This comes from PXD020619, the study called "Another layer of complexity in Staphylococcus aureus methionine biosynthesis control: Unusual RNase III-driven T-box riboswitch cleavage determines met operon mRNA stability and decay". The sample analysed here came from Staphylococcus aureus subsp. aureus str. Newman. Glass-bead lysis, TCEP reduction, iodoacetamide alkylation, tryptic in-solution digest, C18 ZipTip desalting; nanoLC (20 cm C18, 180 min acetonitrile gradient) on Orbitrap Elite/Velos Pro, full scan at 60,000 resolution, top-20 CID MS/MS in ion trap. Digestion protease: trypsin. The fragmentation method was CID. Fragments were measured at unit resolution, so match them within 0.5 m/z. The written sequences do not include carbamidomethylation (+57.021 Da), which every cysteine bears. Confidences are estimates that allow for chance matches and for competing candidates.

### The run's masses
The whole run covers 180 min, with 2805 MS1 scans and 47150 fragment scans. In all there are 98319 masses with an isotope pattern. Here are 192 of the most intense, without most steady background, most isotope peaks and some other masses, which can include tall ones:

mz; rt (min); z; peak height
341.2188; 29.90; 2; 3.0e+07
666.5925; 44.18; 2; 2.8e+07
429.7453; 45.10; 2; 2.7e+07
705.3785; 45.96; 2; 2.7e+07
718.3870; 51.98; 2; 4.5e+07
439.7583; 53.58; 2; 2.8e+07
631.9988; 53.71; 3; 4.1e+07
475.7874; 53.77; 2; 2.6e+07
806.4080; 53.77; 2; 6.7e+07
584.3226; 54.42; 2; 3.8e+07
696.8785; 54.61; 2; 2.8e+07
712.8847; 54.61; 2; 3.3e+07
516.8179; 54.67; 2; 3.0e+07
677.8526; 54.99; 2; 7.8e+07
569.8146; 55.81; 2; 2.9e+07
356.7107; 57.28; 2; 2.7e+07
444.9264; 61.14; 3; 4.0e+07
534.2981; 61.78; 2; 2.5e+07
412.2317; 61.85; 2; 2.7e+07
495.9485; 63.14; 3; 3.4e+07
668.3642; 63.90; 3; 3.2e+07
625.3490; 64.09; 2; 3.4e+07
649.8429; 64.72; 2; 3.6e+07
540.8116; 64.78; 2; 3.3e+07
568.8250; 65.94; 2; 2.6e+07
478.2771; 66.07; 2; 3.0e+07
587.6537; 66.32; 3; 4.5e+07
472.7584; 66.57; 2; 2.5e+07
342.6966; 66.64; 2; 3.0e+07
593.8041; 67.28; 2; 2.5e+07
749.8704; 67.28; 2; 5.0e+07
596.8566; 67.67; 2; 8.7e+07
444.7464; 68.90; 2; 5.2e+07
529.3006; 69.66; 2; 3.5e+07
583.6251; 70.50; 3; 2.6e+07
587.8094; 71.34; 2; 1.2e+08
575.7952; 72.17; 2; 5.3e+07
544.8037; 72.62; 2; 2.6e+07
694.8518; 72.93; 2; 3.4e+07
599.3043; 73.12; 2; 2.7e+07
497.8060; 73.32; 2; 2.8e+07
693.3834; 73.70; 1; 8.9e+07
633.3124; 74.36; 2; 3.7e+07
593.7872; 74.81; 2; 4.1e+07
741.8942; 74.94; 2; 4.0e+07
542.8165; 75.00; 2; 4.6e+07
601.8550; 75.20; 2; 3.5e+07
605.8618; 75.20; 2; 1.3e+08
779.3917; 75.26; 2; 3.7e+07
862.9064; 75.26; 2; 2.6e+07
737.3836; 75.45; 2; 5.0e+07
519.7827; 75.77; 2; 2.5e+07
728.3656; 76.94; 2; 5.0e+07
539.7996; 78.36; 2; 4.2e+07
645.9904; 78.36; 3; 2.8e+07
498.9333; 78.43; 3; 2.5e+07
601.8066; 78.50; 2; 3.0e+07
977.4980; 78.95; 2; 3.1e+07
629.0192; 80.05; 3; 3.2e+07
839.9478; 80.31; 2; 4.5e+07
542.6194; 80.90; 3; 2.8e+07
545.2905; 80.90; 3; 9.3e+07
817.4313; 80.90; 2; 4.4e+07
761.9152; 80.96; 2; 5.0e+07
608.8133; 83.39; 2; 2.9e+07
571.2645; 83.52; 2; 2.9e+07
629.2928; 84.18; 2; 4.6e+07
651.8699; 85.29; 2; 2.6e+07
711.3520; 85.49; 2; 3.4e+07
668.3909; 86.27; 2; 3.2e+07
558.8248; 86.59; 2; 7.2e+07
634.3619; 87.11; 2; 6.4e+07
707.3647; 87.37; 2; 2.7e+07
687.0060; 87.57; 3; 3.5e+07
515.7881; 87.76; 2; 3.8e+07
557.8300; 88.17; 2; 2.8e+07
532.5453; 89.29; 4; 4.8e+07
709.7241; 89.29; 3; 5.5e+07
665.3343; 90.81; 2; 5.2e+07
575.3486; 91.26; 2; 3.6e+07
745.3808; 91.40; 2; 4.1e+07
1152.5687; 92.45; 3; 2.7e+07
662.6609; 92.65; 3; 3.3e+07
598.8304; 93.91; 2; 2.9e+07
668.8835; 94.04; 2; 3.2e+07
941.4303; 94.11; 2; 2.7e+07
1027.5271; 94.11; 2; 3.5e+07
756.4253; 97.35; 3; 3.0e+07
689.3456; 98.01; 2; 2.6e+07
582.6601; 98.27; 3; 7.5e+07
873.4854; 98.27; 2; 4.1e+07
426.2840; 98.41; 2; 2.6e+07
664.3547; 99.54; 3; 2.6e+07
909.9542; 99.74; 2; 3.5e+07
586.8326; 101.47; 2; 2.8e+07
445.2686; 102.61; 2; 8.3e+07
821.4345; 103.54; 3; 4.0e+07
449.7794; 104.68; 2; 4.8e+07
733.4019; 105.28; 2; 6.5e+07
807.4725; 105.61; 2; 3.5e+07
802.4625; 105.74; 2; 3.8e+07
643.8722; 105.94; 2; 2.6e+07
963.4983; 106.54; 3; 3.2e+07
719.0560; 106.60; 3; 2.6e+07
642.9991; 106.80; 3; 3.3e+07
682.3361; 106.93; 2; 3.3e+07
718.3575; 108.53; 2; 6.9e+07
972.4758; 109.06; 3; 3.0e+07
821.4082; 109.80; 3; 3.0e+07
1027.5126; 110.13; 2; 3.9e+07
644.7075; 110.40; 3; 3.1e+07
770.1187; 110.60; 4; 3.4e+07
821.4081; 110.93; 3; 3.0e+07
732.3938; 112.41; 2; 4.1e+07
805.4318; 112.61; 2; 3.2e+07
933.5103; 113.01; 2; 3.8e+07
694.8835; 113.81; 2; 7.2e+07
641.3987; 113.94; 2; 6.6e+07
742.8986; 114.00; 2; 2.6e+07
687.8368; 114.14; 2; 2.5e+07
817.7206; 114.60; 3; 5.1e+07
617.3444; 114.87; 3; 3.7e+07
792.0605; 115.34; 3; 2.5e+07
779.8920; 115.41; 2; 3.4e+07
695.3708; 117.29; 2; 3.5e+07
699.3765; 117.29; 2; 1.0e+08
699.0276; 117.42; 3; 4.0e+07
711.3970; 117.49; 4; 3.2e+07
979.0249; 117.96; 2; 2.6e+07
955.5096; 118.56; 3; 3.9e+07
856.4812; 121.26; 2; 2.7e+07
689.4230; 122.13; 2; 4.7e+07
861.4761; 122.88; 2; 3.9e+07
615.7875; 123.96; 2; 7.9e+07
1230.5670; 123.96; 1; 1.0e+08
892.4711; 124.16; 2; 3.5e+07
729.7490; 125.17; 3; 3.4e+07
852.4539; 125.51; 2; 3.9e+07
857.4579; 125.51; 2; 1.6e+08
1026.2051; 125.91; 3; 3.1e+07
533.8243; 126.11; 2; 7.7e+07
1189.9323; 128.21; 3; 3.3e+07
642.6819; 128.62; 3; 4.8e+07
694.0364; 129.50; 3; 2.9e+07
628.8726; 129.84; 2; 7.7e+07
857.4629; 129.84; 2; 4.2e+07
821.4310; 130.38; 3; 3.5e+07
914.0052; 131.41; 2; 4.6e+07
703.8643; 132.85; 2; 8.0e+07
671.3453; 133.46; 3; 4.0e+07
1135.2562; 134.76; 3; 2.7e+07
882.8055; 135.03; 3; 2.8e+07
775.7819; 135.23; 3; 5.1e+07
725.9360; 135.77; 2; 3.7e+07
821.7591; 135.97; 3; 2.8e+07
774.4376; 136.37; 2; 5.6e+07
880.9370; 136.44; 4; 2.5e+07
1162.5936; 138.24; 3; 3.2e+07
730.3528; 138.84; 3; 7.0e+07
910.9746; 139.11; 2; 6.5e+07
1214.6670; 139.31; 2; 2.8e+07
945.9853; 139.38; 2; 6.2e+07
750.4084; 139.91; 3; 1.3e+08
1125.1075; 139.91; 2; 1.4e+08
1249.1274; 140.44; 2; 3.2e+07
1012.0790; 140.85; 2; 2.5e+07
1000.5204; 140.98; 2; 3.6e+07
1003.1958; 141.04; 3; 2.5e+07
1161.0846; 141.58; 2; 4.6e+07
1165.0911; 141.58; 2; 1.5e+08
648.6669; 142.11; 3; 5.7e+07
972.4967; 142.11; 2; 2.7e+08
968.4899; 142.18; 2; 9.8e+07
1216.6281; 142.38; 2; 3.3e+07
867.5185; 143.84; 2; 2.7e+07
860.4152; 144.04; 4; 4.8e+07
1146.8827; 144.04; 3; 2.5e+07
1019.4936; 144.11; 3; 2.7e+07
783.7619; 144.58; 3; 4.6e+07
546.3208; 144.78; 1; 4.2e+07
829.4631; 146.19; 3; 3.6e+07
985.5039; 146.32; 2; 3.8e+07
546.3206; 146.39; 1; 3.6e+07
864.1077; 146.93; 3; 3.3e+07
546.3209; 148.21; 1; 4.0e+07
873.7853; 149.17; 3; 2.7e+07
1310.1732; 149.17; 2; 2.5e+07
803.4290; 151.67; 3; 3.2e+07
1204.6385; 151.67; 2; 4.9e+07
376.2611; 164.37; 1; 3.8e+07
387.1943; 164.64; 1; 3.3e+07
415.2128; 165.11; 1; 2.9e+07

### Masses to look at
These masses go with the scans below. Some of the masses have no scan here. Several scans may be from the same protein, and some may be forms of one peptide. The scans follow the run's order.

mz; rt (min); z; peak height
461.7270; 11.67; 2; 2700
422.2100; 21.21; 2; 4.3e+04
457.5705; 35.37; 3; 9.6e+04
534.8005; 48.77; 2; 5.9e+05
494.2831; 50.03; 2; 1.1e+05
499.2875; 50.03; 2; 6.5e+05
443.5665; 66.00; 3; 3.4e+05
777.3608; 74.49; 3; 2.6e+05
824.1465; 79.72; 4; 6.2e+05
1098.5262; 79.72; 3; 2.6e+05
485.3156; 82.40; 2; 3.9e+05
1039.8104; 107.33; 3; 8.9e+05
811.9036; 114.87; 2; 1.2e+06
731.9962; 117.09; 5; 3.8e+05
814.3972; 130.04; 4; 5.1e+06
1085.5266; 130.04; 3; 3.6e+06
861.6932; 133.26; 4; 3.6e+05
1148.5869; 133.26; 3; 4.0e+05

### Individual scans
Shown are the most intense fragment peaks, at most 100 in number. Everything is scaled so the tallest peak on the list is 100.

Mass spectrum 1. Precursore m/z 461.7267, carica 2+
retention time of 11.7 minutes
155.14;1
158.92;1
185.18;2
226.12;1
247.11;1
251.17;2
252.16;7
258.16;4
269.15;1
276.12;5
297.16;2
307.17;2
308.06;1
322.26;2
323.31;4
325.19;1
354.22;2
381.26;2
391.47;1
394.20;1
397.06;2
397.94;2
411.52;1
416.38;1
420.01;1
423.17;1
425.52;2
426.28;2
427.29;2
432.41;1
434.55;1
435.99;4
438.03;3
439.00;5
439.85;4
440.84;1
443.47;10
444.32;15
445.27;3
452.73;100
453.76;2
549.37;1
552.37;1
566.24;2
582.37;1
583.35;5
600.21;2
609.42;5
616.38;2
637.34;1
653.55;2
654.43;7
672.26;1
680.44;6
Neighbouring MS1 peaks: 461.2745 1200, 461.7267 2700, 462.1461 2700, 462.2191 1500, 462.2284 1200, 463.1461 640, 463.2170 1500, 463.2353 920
Best match: QNAGNDAPK(+8) [near certain, 99%]
Source protein: Penicillin binding protein 2 (pbpB, A0A0H3KCS5)
Peak annotations: [(252.16, "y2"), (297.16, "b3-NH3"), (323.31, "y3"), (452.73, "precursor-H2O(2+)"), (583.35, "b6-NH3"), (609.42, "y6"), (654.43, "b7-NH3"), (680.44, "y7")]

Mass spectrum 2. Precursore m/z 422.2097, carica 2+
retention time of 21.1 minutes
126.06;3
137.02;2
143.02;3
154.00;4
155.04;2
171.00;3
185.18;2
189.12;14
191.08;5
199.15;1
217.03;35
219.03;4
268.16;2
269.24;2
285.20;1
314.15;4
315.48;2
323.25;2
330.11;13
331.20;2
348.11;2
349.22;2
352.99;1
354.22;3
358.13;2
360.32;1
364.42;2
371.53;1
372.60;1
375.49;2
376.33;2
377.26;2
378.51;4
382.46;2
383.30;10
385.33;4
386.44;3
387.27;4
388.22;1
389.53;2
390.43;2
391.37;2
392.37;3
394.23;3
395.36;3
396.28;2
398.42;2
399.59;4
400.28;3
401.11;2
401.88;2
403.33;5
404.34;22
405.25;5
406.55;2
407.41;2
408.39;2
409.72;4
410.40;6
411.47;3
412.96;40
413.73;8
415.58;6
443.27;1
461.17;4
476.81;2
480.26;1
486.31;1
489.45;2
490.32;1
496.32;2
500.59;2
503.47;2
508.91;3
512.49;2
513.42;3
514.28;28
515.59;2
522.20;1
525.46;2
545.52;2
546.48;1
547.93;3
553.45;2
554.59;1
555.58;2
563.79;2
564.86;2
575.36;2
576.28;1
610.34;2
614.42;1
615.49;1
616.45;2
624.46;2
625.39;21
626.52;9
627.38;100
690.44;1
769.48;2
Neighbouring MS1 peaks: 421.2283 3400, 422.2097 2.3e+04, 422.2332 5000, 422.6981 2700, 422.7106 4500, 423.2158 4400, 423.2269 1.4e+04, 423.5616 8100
Best match: SELMNNK(+8) [near certain, 99%]
Source protein: Penicillin binding protein 2 (pbpB, A0A0H3KCS5)
Peak annotations: [(189.12, "a2"), (217.03, "b2"), (314.15, "y5(2+)"), (330.11, "b3"), (383.30, "y3"), (412.96, "precursor-H2O(2+)"), (461.17, "b4"), (514.28, "y4"), (627.38, "y5")]

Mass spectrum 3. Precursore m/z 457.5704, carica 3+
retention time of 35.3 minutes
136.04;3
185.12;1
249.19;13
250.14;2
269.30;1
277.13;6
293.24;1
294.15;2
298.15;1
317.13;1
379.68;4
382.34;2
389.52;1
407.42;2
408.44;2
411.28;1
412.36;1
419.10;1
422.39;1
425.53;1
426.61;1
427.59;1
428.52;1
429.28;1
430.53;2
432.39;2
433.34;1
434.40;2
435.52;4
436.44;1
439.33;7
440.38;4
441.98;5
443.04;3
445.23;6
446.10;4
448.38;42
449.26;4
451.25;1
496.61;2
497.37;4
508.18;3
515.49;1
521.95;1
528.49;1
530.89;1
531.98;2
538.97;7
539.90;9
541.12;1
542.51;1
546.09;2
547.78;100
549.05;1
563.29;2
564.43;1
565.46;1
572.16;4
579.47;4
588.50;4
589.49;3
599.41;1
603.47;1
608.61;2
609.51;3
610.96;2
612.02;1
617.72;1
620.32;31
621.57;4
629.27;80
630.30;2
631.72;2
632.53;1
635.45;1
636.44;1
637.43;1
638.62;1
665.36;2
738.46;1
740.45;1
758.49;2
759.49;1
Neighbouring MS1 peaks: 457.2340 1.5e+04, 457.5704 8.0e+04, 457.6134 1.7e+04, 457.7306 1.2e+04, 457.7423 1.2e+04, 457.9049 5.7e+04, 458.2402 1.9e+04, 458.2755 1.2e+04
Best match: IYTNMDK(+8)DVQK(+8) [very likely, 95%]
Source protein: Penicillin binding protein 2 (pbpB, A0A0H3KCS5)
Peak annotations: [(136.04, "Y immonium"), (249.19, "a2 or y4(2+)"), (277.13, "b2"), (382.34, "y3"), (547.78, "y9(2+)"), (620.32, "y10-H2O(2+)"), (629.27, "y10(2+)")]

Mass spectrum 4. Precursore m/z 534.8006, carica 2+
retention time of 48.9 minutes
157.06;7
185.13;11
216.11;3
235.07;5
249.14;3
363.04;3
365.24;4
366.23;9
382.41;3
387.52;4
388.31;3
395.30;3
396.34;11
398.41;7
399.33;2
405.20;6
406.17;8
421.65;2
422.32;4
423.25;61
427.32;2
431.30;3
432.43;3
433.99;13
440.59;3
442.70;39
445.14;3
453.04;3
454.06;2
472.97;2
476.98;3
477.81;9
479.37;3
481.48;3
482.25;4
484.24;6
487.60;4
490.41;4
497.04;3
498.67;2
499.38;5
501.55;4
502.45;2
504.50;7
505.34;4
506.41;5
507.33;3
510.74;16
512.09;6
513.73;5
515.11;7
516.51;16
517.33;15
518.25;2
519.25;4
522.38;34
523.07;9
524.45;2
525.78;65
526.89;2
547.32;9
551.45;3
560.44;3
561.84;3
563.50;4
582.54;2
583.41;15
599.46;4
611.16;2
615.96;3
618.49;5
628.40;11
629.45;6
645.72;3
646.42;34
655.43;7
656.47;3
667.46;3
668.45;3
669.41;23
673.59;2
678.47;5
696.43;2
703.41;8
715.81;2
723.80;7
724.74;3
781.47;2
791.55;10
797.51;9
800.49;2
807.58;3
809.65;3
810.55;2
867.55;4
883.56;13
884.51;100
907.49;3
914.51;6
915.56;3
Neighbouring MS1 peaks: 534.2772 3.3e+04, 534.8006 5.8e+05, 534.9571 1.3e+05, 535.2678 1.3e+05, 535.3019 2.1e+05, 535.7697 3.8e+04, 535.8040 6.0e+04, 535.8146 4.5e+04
Best match: AISQFVGPNK(+8) [near certain, 99%]
Source protein: NAD-specific glutamate dehydrogenase (gluD, Q99VD0)
Peak annotations: [(185.13, "b2"), (366.23, "y3"), (423.25, "y4"), (433.99, "y8-H2O(2+)"), (442.70, "y8(2+)"), (522.38, "y5"), (525.78, "precursor-H2O(2+)"), (547.32, "b5"), (628.40, "b6-H2O"), (646.42, "b6"), (669.41, "y6"), (703.41, "b7"), (797.51, "y7"), (800.49, "b8"), (884.51, "y8"), (914.51, "b9"), (915.56, "b9 M+1")]

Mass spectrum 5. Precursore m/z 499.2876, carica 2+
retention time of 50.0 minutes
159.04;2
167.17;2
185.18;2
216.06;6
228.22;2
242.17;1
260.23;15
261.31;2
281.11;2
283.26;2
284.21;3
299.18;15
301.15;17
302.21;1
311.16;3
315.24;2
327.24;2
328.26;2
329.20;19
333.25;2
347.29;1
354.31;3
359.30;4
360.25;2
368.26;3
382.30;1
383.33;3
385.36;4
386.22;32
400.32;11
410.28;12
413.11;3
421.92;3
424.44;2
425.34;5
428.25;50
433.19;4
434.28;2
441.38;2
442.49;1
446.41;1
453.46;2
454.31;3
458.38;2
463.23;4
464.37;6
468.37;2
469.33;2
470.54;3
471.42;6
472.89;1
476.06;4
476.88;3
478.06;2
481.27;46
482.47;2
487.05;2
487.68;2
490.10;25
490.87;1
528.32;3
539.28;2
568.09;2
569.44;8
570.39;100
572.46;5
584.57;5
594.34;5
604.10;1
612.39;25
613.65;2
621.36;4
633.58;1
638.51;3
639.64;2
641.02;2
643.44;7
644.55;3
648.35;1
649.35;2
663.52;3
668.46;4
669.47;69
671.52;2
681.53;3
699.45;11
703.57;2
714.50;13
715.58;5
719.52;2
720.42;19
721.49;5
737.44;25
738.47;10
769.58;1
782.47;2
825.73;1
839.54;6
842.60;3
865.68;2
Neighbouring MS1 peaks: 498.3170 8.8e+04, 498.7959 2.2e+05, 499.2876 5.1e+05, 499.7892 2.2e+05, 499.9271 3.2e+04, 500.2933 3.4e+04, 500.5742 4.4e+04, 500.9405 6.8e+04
Best match: TGGLVAISGGR(+10) [near certain, 99%]
Source protein: Penicillin binding protein 2 (pbpB, A0A0H3KCS5)
Peak annotations: [(185.18, "y1"), (216.06, "b3"), (299.18, "y3"), (301.15, "a4"), (311.16, "b4-H2O"), (329.20, "b4"), (368.26, "y4-H2O"), (386.22, "y4"), (400.32, "a5"), (410.28, "b5-H2O"), (428.25, "b5"), (481.27, "b6-H2O"), (482.47, "b6-H2O M+1"), (490.10, "precursor-H2O(2+)"), (570.39, "y6"), (594.34, "b7-H2O"), (612.39, "b7"), (669.47, "y7"), (699.45, "b8"), (782.47, "y8"), (839.54, "y9")]

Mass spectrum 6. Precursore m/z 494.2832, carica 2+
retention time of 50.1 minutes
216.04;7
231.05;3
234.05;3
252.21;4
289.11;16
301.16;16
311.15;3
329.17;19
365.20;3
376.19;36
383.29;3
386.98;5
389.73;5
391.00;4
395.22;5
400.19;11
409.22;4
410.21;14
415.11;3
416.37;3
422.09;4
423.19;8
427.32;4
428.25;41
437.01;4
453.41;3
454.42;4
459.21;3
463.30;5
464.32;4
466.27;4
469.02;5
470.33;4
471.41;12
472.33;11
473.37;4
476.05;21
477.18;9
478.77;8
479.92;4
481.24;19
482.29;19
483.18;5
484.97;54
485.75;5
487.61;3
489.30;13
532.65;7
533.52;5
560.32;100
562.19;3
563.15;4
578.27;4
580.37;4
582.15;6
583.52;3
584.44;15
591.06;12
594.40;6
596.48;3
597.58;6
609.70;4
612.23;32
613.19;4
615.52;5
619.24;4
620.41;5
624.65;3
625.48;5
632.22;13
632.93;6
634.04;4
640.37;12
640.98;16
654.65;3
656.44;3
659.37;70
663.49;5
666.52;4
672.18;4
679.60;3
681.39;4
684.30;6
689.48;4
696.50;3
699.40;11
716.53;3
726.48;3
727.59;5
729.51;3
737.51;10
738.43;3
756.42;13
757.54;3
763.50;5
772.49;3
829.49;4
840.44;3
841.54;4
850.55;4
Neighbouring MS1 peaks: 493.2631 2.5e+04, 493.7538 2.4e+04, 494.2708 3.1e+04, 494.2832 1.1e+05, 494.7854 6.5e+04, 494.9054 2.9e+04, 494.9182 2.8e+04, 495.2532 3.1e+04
Compared with scan 5, this peptide measures about 10.01 Da lighter. Shared peaks include that scan's b3, b4, b5, b7 and b8. Shifted by that mass: that scan's y3 to 289.11, y4 to 376.19, y6 to 560.32, y7 to 659.37, y8 to 772.49.
Best match: TGGLVAISGGR [near certain, 99%]
Source protein: Penicillin binding protein 2 (pbpB, A0A0H3KCS5)
Peak annotations: [(216.04, "b3"), (289.11, "y3"), (301.16, "a4"), (311.15, "b4-H2O"), (329.17, "b4"), (376.19, "y4"), (410.21, "b5-H2O"), (428.25, "b5"), (481.24, "b6-H2O"), (484.97, "precursor-H2O(2+)"), (489.30, "y5"), (560.32, "y6"), (594.40, "b7-H2O"), (612.23, "b7"), (613.19, "b7 M+1"), (659.37, "y7"), (681.39, "b8-H2O"), (699.40, "b8"), (756.42, "b9"), (757.54, "b9 M+1"), (772.49, "y8"), (829.49, "y9")]

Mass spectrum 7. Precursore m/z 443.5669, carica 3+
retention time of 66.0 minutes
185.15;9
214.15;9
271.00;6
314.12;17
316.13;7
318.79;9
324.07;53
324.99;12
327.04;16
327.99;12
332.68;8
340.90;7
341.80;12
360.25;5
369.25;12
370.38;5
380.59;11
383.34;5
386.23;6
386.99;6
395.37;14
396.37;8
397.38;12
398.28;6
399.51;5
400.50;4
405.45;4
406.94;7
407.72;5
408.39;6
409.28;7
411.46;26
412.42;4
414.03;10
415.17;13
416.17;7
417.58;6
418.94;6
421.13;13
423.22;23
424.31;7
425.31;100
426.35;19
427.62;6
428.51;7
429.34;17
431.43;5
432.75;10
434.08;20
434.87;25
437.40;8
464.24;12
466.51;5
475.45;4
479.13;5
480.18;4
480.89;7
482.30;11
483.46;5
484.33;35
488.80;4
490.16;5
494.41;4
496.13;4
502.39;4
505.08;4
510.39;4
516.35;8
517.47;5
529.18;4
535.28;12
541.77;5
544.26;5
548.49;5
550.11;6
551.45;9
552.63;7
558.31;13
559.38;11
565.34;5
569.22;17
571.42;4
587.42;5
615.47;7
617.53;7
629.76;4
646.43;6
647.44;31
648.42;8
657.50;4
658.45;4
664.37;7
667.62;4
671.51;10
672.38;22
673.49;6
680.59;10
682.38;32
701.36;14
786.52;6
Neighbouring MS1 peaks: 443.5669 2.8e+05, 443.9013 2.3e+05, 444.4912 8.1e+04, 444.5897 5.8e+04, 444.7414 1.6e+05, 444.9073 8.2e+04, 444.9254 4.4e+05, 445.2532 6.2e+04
Best match: SHGTVSIYDALR(+10) [toss-up, 50%] or SHGTVSIYDAIR(+10) [toss-up, 50%]
Leucine and isoleucine cannot be told apart here.
Source protein: Penicillin binding protein 2 (pbpB, A0A0H3KCS5)
Peak annotations (top candidate): [(185.15, "y1"), (324.07, "y5(2+)"), (341.80, "b7(2+)"), (369.25, "y3"), (383.34, "b4"), (423.22, "b8(2+)"), (464.24, "b5-H2O"), (482.30, "b5"), (484.33, "y4"), (569.22, "b6"), (647.44, "y5"), (648.42, "y5 M+1"), (682.38, "b7")]

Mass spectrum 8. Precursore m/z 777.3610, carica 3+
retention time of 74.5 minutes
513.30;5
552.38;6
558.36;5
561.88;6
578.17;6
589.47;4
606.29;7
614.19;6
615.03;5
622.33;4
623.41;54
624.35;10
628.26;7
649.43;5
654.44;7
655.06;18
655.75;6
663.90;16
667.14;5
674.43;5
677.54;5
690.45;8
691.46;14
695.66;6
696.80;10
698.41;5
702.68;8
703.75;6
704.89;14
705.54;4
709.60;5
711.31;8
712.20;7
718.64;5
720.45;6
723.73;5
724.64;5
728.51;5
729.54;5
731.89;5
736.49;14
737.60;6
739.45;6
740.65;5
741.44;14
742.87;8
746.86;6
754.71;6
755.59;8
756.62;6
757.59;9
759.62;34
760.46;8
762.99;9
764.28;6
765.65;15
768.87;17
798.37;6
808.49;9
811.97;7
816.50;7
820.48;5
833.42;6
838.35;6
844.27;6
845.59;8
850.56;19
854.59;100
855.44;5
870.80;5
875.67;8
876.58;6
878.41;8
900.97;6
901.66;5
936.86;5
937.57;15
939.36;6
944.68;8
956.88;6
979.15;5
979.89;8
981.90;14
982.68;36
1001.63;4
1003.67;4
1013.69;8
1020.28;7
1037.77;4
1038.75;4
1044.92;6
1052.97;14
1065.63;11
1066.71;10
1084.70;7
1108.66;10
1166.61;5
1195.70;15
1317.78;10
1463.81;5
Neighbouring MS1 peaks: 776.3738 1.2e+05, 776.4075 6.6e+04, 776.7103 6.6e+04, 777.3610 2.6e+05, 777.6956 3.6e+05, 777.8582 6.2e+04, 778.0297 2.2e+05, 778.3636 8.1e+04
Best match: TGTGTYGAETYSQYNLPDNAAK(+8) [very likely, 90%]
Source protein: Penicillin binding protein 2 (pbpB, A0A0H3KCS5)
Peak annotations: [(623.41, "y6"), (624.35, "y6 M+1"), (691.46, "b8-H2O"), (696.80, "y12(2+)"), (736.49, "y7"), (737.60, "y7 M+1"), (850.56, "y8"), (854.59, "b16(2+)"), (939.36, "b10"), (1013.69, "y9"), (1052.97, "b20(2+)"), (1317.78, "b13")]

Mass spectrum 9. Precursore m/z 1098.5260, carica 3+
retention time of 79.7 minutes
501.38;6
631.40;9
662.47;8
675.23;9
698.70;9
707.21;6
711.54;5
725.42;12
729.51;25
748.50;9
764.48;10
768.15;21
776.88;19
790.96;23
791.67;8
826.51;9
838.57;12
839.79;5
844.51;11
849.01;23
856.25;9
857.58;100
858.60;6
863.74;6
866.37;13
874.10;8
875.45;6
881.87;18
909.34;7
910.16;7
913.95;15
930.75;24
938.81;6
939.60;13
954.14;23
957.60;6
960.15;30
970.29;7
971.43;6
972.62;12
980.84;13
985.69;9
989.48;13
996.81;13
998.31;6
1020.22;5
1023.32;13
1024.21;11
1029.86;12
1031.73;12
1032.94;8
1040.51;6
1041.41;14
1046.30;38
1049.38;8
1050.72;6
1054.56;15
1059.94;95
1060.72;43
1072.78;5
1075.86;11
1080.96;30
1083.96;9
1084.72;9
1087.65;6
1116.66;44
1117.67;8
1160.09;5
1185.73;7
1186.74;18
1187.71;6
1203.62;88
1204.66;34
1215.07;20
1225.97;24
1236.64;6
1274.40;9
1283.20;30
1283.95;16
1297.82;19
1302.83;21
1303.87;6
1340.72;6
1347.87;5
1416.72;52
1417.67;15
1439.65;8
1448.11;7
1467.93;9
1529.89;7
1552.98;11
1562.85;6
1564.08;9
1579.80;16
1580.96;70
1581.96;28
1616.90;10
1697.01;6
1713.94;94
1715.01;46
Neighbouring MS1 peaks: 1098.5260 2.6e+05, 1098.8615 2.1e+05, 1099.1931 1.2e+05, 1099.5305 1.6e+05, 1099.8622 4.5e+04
Best match: DGEDFK(+8)R(+10)PSSVSGSIPSINVSGSQDNNTTNR(+10) [near certain, 99%]
Source protein: Penicillin binding protein 2 (pbpB, A0A0H3KCS5)
Peak annotations: [(501.38, "y4"), (662.47, "b12(2+)"), (711.54, "y6-H2O"), (729.51, "y6"), (790.96, "b15(2+)"), (826.51, "y7-H2O"), (838.57, "a7"), (844.51, "y7"), (857.58, "y16(2+)"), (874.10, "b17-H2O(2+)"), (913.95, "y17(2+)"), (930.75, "b18-H2O(2+)"), (939.60, "b18(2+)"), (957.60, "y18(2+)"), (960.15, "y27(3+)"), (972.62, "y8"), (996.81, "b19(2+)"), (998.31, "y28(3+)"), (1029.86, "y20(2+)"), (1046.30, "b20(2+)"), (1050.72, "b9"), (1080.96, "b21-H2O(2+)"), (1116.66, "y10"), (1117.67, "y10 M+1"), (1185.73, "y11-H2O"), (1203.62, "y11"), (1204.66, "y11 M+1"), (1215.07, "y24(2+)"), (1225.97, "b24(2+)"), (1236.64, "b11"), (1274.40, "b25-H2O(2+)"), (1283.20, "b25(2+)"), (1297.82, "y25(2+)"), (1302.83, "y12"), (1303.87, "y12 M+1"), (1416.72, "y13"), (1417.67, "y13 M+1"), (1448.11, "b28(2+)"), (1467.93, "b14"), (1529.89, "y14"), (1562.85, "b15-H2O"), (1580.96, "b15"), (1581.96, "b15 M+1"), (1616.90, "y15"), (1697.01, "y16-NH3"), (1713.94, "y16"), (1715.01, "y16 M+1")]

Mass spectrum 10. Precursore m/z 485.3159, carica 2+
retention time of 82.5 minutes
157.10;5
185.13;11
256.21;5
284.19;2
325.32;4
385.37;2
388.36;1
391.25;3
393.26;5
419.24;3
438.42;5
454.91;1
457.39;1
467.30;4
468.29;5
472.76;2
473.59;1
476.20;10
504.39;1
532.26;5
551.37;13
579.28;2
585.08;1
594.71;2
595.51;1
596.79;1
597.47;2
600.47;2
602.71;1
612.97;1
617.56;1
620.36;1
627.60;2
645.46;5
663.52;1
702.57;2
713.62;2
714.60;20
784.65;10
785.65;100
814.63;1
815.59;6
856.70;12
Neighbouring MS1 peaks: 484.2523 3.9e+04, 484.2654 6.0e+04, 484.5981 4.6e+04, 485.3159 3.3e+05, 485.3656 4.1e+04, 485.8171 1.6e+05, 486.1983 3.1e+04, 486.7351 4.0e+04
Best match: LAAYIIGIK(+8) [near certain, 99%]
Source protein: NAD-specific glutamate dehydrogenase (gluD, Q99VD0)
Peak annotations: [(157.10, "a2"), (185.13, "b2"), (256.21, "b3"), (325.32, "y3"), (391.25, "a4"), (393.26, "y7(2+)"), (419.24, "b4"), (438.42, "y4"), (476.20, "precursor-H2O(2+)"), (532.26, "b5"), (551.37, "y5"), (627.60, "b6-H2O"), (645.46, "b6"), (702.57, "b7"), (714.60, "y6"), (785.65, "y7"), (815.59, "b8"), (856.70, "y8")]

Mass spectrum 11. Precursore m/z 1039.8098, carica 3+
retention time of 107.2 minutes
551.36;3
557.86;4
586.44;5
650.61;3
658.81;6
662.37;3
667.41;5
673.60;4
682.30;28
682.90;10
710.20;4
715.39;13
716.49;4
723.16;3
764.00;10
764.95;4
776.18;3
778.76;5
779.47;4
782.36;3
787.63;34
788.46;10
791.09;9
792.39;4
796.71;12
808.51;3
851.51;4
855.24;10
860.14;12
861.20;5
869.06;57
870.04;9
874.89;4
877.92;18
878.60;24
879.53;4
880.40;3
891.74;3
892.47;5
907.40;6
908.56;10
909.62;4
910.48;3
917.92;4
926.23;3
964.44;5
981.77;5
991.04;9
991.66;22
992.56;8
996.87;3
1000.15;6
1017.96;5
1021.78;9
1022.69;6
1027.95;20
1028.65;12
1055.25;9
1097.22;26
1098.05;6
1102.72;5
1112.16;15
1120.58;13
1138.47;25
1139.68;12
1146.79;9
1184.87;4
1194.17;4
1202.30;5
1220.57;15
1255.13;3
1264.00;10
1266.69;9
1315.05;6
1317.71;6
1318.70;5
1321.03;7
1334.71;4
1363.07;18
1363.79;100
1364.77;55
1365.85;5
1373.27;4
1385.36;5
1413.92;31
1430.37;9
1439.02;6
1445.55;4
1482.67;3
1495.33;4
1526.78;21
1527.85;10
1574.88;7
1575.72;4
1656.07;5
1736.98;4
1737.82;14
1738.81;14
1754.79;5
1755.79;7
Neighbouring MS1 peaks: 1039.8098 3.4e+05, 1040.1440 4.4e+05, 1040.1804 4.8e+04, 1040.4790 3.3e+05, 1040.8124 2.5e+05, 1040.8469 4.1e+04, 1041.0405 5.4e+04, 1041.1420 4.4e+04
Best match: QYGENSFVGHSQQEYPQFLYENVMSK(+8) [near certain, 99%]
Source protein: Penicillin binding protein 2 (pbpB, A0A0H3KCS5)
Peak annotations: [(586.44, "y5"), (662.37, "b6-NH3"), (682.30, "y11(2+)"), (715.39, "y6"), (716.49, "y6 M+1"), (764.00, "y12(2+)"), (787.63, "b14-H2O(2+)"), (796.71, "b14(2+)"), (869.06, "b15-H2O(2+)"), (877.92, "b15(2+)"), (878.60, "y7"), (879.53, "y7 M+1"), (892.47, "y14(2+)"), (907.40, "b8-H2O"), (908.56, "b8-NH3"), (909.62, "b8-NH3 M+1"), (964.44, "b9-H2O"), (991.66, "y8"), (992.56, "y8 M+1"), (1000.15, "y16(2+)"), (1055.25, "b18-H2O(2+)"), (1097.22, "y18(2+)"), (1120.58, "b19(2+) or y9-H2O"), (1138.47, "y9"), (1146.79, "y19(2+)"), (1202.30, "b20(2+)"), (1220.57, "y20(2+)"), (1264.00, "y21(2+)"), (1266.69, "y10 or b21(2+)"), (1334.71, "b12"), (1363.79, "y11"), (1364.77, "y11 M+1"), (1373.27, "b23(2+)"), (1385.36, "y23(2+)"), (1413.92, "y24(2+)"), (1495.33, "y25(2+)"), (1526.78, "y12"), (1527.85, "y12 M+1"), (1754.79, "b15")]

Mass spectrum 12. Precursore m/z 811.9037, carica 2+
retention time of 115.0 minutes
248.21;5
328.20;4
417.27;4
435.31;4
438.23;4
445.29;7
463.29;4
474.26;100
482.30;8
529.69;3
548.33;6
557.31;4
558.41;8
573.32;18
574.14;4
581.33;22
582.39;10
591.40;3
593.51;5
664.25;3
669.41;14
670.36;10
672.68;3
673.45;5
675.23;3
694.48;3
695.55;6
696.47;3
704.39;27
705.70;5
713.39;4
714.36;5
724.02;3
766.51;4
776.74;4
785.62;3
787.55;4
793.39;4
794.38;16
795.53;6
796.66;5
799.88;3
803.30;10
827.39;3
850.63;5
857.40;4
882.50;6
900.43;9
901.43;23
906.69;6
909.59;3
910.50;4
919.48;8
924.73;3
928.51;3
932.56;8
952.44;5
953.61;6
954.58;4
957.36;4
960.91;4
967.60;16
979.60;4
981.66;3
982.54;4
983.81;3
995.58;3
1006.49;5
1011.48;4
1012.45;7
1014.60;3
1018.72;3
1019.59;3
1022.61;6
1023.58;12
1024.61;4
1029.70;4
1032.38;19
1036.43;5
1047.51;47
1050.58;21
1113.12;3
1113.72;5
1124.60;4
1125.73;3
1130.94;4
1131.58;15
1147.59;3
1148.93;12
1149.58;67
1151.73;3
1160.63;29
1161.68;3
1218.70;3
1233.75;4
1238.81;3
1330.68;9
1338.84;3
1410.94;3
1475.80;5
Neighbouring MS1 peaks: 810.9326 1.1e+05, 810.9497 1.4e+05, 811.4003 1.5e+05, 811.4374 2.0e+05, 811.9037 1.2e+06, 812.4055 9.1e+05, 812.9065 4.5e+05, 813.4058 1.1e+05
Best match: EYGLIDEVMVPETK [near certain, 99%]
Source protein: ATP-dependent Clp protease proteolytic subunit (clpP, A6QF76)
Peak annotations: [(248.21, "y2"), (435.31, "a4"), (445.29, "b4-H2O"), (463.29, "b4"), (474.26, "y4"), (548.33, "a5"), (558.41, "b5-H2O"), (573.32, "y5"), (574.14, "y5 M+1"), (704.39, "y6"), (901.43, "b8-H2O"), (919.48, "b8"), (932.56, "y8"), (1032.38, "b9-H2O"), (1047.51, "y9"), (1050.58, "b9"), (1131.58, "b10-H2O"), (1149.58, "b10"), (1160.63, "y10"), (1161.68, "y10 M+1"), (1330.68, "y12"), (1475.80, "y13-H2O")]

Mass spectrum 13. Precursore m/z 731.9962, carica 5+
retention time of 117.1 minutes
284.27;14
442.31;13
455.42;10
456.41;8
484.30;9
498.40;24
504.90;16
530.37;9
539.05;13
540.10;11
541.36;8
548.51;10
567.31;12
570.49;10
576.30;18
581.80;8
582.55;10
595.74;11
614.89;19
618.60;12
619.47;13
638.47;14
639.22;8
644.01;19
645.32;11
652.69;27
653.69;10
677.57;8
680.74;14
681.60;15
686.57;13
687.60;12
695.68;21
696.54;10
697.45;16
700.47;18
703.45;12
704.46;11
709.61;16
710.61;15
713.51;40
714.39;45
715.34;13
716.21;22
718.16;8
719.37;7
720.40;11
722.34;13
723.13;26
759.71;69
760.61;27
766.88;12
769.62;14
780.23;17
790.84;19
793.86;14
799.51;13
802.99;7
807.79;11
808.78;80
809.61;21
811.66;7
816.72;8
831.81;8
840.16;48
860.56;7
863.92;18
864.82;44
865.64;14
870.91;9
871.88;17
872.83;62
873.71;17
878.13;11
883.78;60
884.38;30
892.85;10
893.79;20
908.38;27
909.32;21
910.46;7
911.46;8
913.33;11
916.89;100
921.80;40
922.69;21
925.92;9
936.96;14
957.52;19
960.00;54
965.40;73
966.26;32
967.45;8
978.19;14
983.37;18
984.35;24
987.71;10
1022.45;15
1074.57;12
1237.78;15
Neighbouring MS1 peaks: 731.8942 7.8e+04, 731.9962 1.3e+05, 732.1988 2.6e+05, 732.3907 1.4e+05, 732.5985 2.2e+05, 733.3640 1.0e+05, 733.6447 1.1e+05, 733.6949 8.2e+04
Best match: R(+10)FALPNAEVMIHQPLGGAQGQATEIEIAANHILK(+8) [near certain, 99%]
Source protein: ATP-dependent Clp protease proteolytic subunit (clpP, A6QF76)
Peak annotations: [(455.42, "b8(2+)"), (498.40, "b4"), (504.90, "b9(2+)"), (570.49, "b10(2+)"), (703.45, "y6"), (759.71, "b13(2+)"), (808.78, "y15(2+)"), (840.16, "y24(3+)"), (864.82, "b15(2+)"), (872.83, "y16(2+)"), (883.78, "y25(3+)"), (916.89, "y26(3+)"), (921.80, "b17(2+)"), (960.00, "y27(3+)"), (965.40, "y19(2+)")]

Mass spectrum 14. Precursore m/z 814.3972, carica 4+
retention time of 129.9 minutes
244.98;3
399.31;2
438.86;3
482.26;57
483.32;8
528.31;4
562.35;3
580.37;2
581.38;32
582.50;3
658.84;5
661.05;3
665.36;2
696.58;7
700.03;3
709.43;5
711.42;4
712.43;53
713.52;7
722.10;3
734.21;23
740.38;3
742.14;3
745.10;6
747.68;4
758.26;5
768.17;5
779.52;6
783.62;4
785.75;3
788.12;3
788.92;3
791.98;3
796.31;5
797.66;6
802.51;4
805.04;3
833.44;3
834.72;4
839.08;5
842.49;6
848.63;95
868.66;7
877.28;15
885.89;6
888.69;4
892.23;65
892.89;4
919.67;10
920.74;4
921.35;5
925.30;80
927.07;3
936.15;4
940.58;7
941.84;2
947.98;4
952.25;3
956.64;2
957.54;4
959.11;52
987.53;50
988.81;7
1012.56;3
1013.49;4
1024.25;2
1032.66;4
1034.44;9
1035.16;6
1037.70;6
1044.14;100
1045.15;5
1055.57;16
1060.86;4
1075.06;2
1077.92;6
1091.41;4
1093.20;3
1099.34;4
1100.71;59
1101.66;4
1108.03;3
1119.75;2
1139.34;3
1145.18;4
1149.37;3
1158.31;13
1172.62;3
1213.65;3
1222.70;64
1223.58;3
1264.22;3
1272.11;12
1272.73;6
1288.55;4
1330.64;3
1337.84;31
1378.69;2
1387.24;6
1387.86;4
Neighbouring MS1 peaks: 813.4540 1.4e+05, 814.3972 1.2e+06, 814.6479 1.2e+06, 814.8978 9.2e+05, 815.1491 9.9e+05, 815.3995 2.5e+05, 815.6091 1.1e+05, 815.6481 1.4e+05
Best match: DTDR(+10)DNFLTAEEAK(+8)EYGLIDEVMVPETK(+8) [near certain, 99%]
Source protein: ATP-dependent Clp protease proteolytic subunit (clpP, A6QF76)
Peak annotations: [(482.26, "y4"), (483.32, "y4 M+1"), (581.38, "y5"), (582.50, "y5 M+1"), (712.43, "y6"), (713.52, "y6 M+1"), (734.21, "b19(3+)"), (848.63, "b22(3+)"), (877.28, "b15(2+)"), (892.23, "b23(3+)"), (919.67, "y16(2+)"), (925.30, "b24(3+)"), (940.58, "y8"), (959.11, "b16(2+)"), (987.53, "b8 or b17(2+)"), (1034.44, "b27(3+)"), (1044.14, "b18(2+)"), (1055.57, "y9"), (1100.71, "b19(2+)"), (1158.31, "b20(2+)"), (1222.70, "b21(2+)"), (1272.11, "b22(2+)"), (1288.55, "b11"), (1337.84, "b23(2+)"), (1387.24, "b24(2+)")]

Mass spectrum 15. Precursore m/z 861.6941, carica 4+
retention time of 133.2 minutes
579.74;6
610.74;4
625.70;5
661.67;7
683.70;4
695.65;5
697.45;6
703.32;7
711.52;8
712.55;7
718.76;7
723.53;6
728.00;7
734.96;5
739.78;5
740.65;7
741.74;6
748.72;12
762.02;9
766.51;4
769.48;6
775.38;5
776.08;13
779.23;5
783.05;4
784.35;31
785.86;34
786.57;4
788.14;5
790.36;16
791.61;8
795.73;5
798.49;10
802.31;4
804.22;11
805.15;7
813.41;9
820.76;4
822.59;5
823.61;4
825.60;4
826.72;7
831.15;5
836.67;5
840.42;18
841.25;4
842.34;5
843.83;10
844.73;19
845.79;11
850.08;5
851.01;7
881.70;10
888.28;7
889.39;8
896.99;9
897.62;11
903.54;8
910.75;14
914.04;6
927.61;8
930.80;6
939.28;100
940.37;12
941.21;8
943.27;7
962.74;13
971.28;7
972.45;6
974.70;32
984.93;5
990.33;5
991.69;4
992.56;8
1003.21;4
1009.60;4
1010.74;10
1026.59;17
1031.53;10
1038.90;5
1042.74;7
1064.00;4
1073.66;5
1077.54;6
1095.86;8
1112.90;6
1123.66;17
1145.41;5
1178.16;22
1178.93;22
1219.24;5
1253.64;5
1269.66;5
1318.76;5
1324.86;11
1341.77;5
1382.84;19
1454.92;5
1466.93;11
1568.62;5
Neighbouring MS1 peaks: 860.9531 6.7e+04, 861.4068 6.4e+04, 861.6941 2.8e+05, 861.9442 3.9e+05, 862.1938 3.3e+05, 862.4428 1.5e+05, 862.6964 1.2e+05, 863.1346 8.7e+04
Best match: no peptide assigned

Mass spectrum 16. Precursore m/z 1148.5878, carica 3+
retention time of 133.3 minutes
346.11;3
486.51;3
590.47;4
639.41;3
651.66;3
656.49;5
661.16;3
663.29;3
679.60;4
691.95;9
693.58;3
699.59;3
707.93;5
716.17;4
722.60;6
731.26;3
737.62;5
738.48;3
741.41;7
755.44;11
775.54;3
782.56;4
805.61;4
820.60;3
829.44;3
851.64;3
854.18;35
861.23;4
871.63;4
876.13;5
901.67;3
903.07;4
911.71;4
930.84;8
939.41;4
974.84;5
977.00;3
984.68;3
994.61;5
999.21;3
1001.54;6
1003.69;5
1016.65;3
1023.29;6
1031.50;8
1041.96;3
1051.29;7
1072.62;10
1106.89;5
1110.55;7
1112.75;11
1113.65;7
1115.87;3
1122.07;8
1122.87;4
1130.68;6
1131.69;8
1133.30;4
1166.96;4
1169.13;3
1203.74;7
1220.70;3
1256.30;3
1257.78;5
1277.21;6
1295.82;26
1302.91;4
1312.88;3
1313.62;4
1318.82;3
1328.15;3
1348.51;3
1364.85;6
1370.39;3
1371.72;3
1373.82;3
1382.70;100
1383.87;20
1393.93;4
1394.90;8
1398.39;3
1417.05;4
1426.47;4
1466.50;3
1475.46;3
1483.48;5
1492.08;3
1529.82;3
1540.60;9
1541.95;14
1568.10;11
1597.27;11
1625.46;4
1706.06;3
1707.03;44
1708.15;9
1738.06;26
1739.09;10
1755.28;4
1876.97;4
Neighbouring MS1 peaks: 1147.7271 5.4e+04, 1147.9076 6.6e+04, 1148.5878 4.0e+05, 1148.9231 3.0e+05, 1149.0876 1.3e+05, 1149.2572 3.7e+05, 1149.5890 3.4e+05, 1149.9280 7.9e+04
Best match: DLK(+8)DLNLAEEAYLAGLPQVPNNYNIYDHPK(+8) [very likely, 90%]
Source protein: Penicillin binding protein 2 (pbpB, A0A0H3KCS5)
Peak annotations: [(486.51, "y4-H2O"), (691.95, "y11(2+)"), (820.60, "b7"), (854.18, "y14(2+)"), (974.84, "y17(2+)"), (1003.69, "b9-NH3"), (1072.62, "y28(3+)"), (1112.75, "y19(2+)"), (1131.69, "b10-H2O"), (1220.70, "b11"), (1312.88, "y23(2+)"), (1364.85, "y11-H2O"), (1382.70, "y11"), (1426.47, "y25(2+)"), (1540.60, "y27(2+)"), (1568.10, "b14"), (1597.27, "b28(2+)"), (1707.03, "y14"), (1708.15, "y14 M+1"), (1738.06, "b16"), (1739.09, "b16 M+1")]

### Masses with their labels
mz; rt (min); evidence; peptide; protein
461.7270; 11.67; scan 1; QNAGNDAPK(+8); pbpB
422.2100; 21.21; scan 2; SELMNNK(+8); pbpB
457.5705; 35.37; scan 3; IYTNMDK(+8)DVQK(+8); pbpB
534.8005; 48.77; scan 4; AISQFVGPNK(+8); gluD
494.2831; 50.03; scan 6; TGGLVAISGGR; pbpB
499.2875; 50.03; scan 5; TGGLVAISGGR(+10); pbpB
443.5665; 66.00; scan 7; SHGTVSIYDALR(+10) (I or L uncertain); pbpB
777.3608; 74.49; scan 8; TGTGTYGAETYSQYNLPDNAAK(+8); pbpB
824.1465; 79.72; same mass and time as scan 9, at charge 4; DGEDFK(+8)R(+10)PSSVSGSIPSINVSGSQDNNTTNR(+10); pbpB
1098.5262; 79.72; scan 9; DGEDFK(+8)R(+10)PSSVSGSIPSINVSGSQDNNTTNR(+10); pbpB
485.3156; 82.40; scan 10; LAAYIIGIK(+8); gluD
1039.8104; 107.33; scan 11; QYGENSFVGHSQQEYPQFLYENVMSK(+8); pbpB
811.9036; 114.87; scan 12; EYGLIDEVMVPETK; clpP
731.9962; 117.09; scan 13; R(+10)FALPNAEVMIHQPLGGAQGQATEIEIAANHILK(+8); clpP
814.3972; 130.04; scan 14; DTDR(+10)DNFLTAEEAK(+8)EYGLIDEVMVPETK(+8); clpP
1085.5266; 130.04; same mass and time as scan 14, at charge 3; DTDR(+10)DNFLTAEEAK(+8)EYGLIDEVMVPETK(+8); clpP
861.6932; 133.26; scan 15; unknown; -
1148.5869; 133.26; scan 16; DLK(+8)DLNLAEEAYLAGLPQVPNNYNIYDHPK(+8); pbpB

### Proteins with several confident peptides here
- Scans 1, 2, 3, 5, 6, 7, 8, 9, 11 and 16: 9 peptides of Penicillin binding protein 2 (pbpB, A0A0H3KCS5). These scans cover residues 215-244, 308-314, 331-341, 369-379, 441-452, 468-476, 584-605, 629-654 and 659-689 of its 727 residues.
- Scans 4 and 10: 2 peptides of NAD-specific glutamate dehydrogenase (gluD, Q99VD0). These scans cover residues 131-140 and 394-402 of its 414 residues.
- Scans 12, 13 and 14: 3 peptides of ATP-dependent Clp protease proteolytic subunit (clpP, A6QF76). These scans cover residues 112-145 and 168-195 of its 195 residues.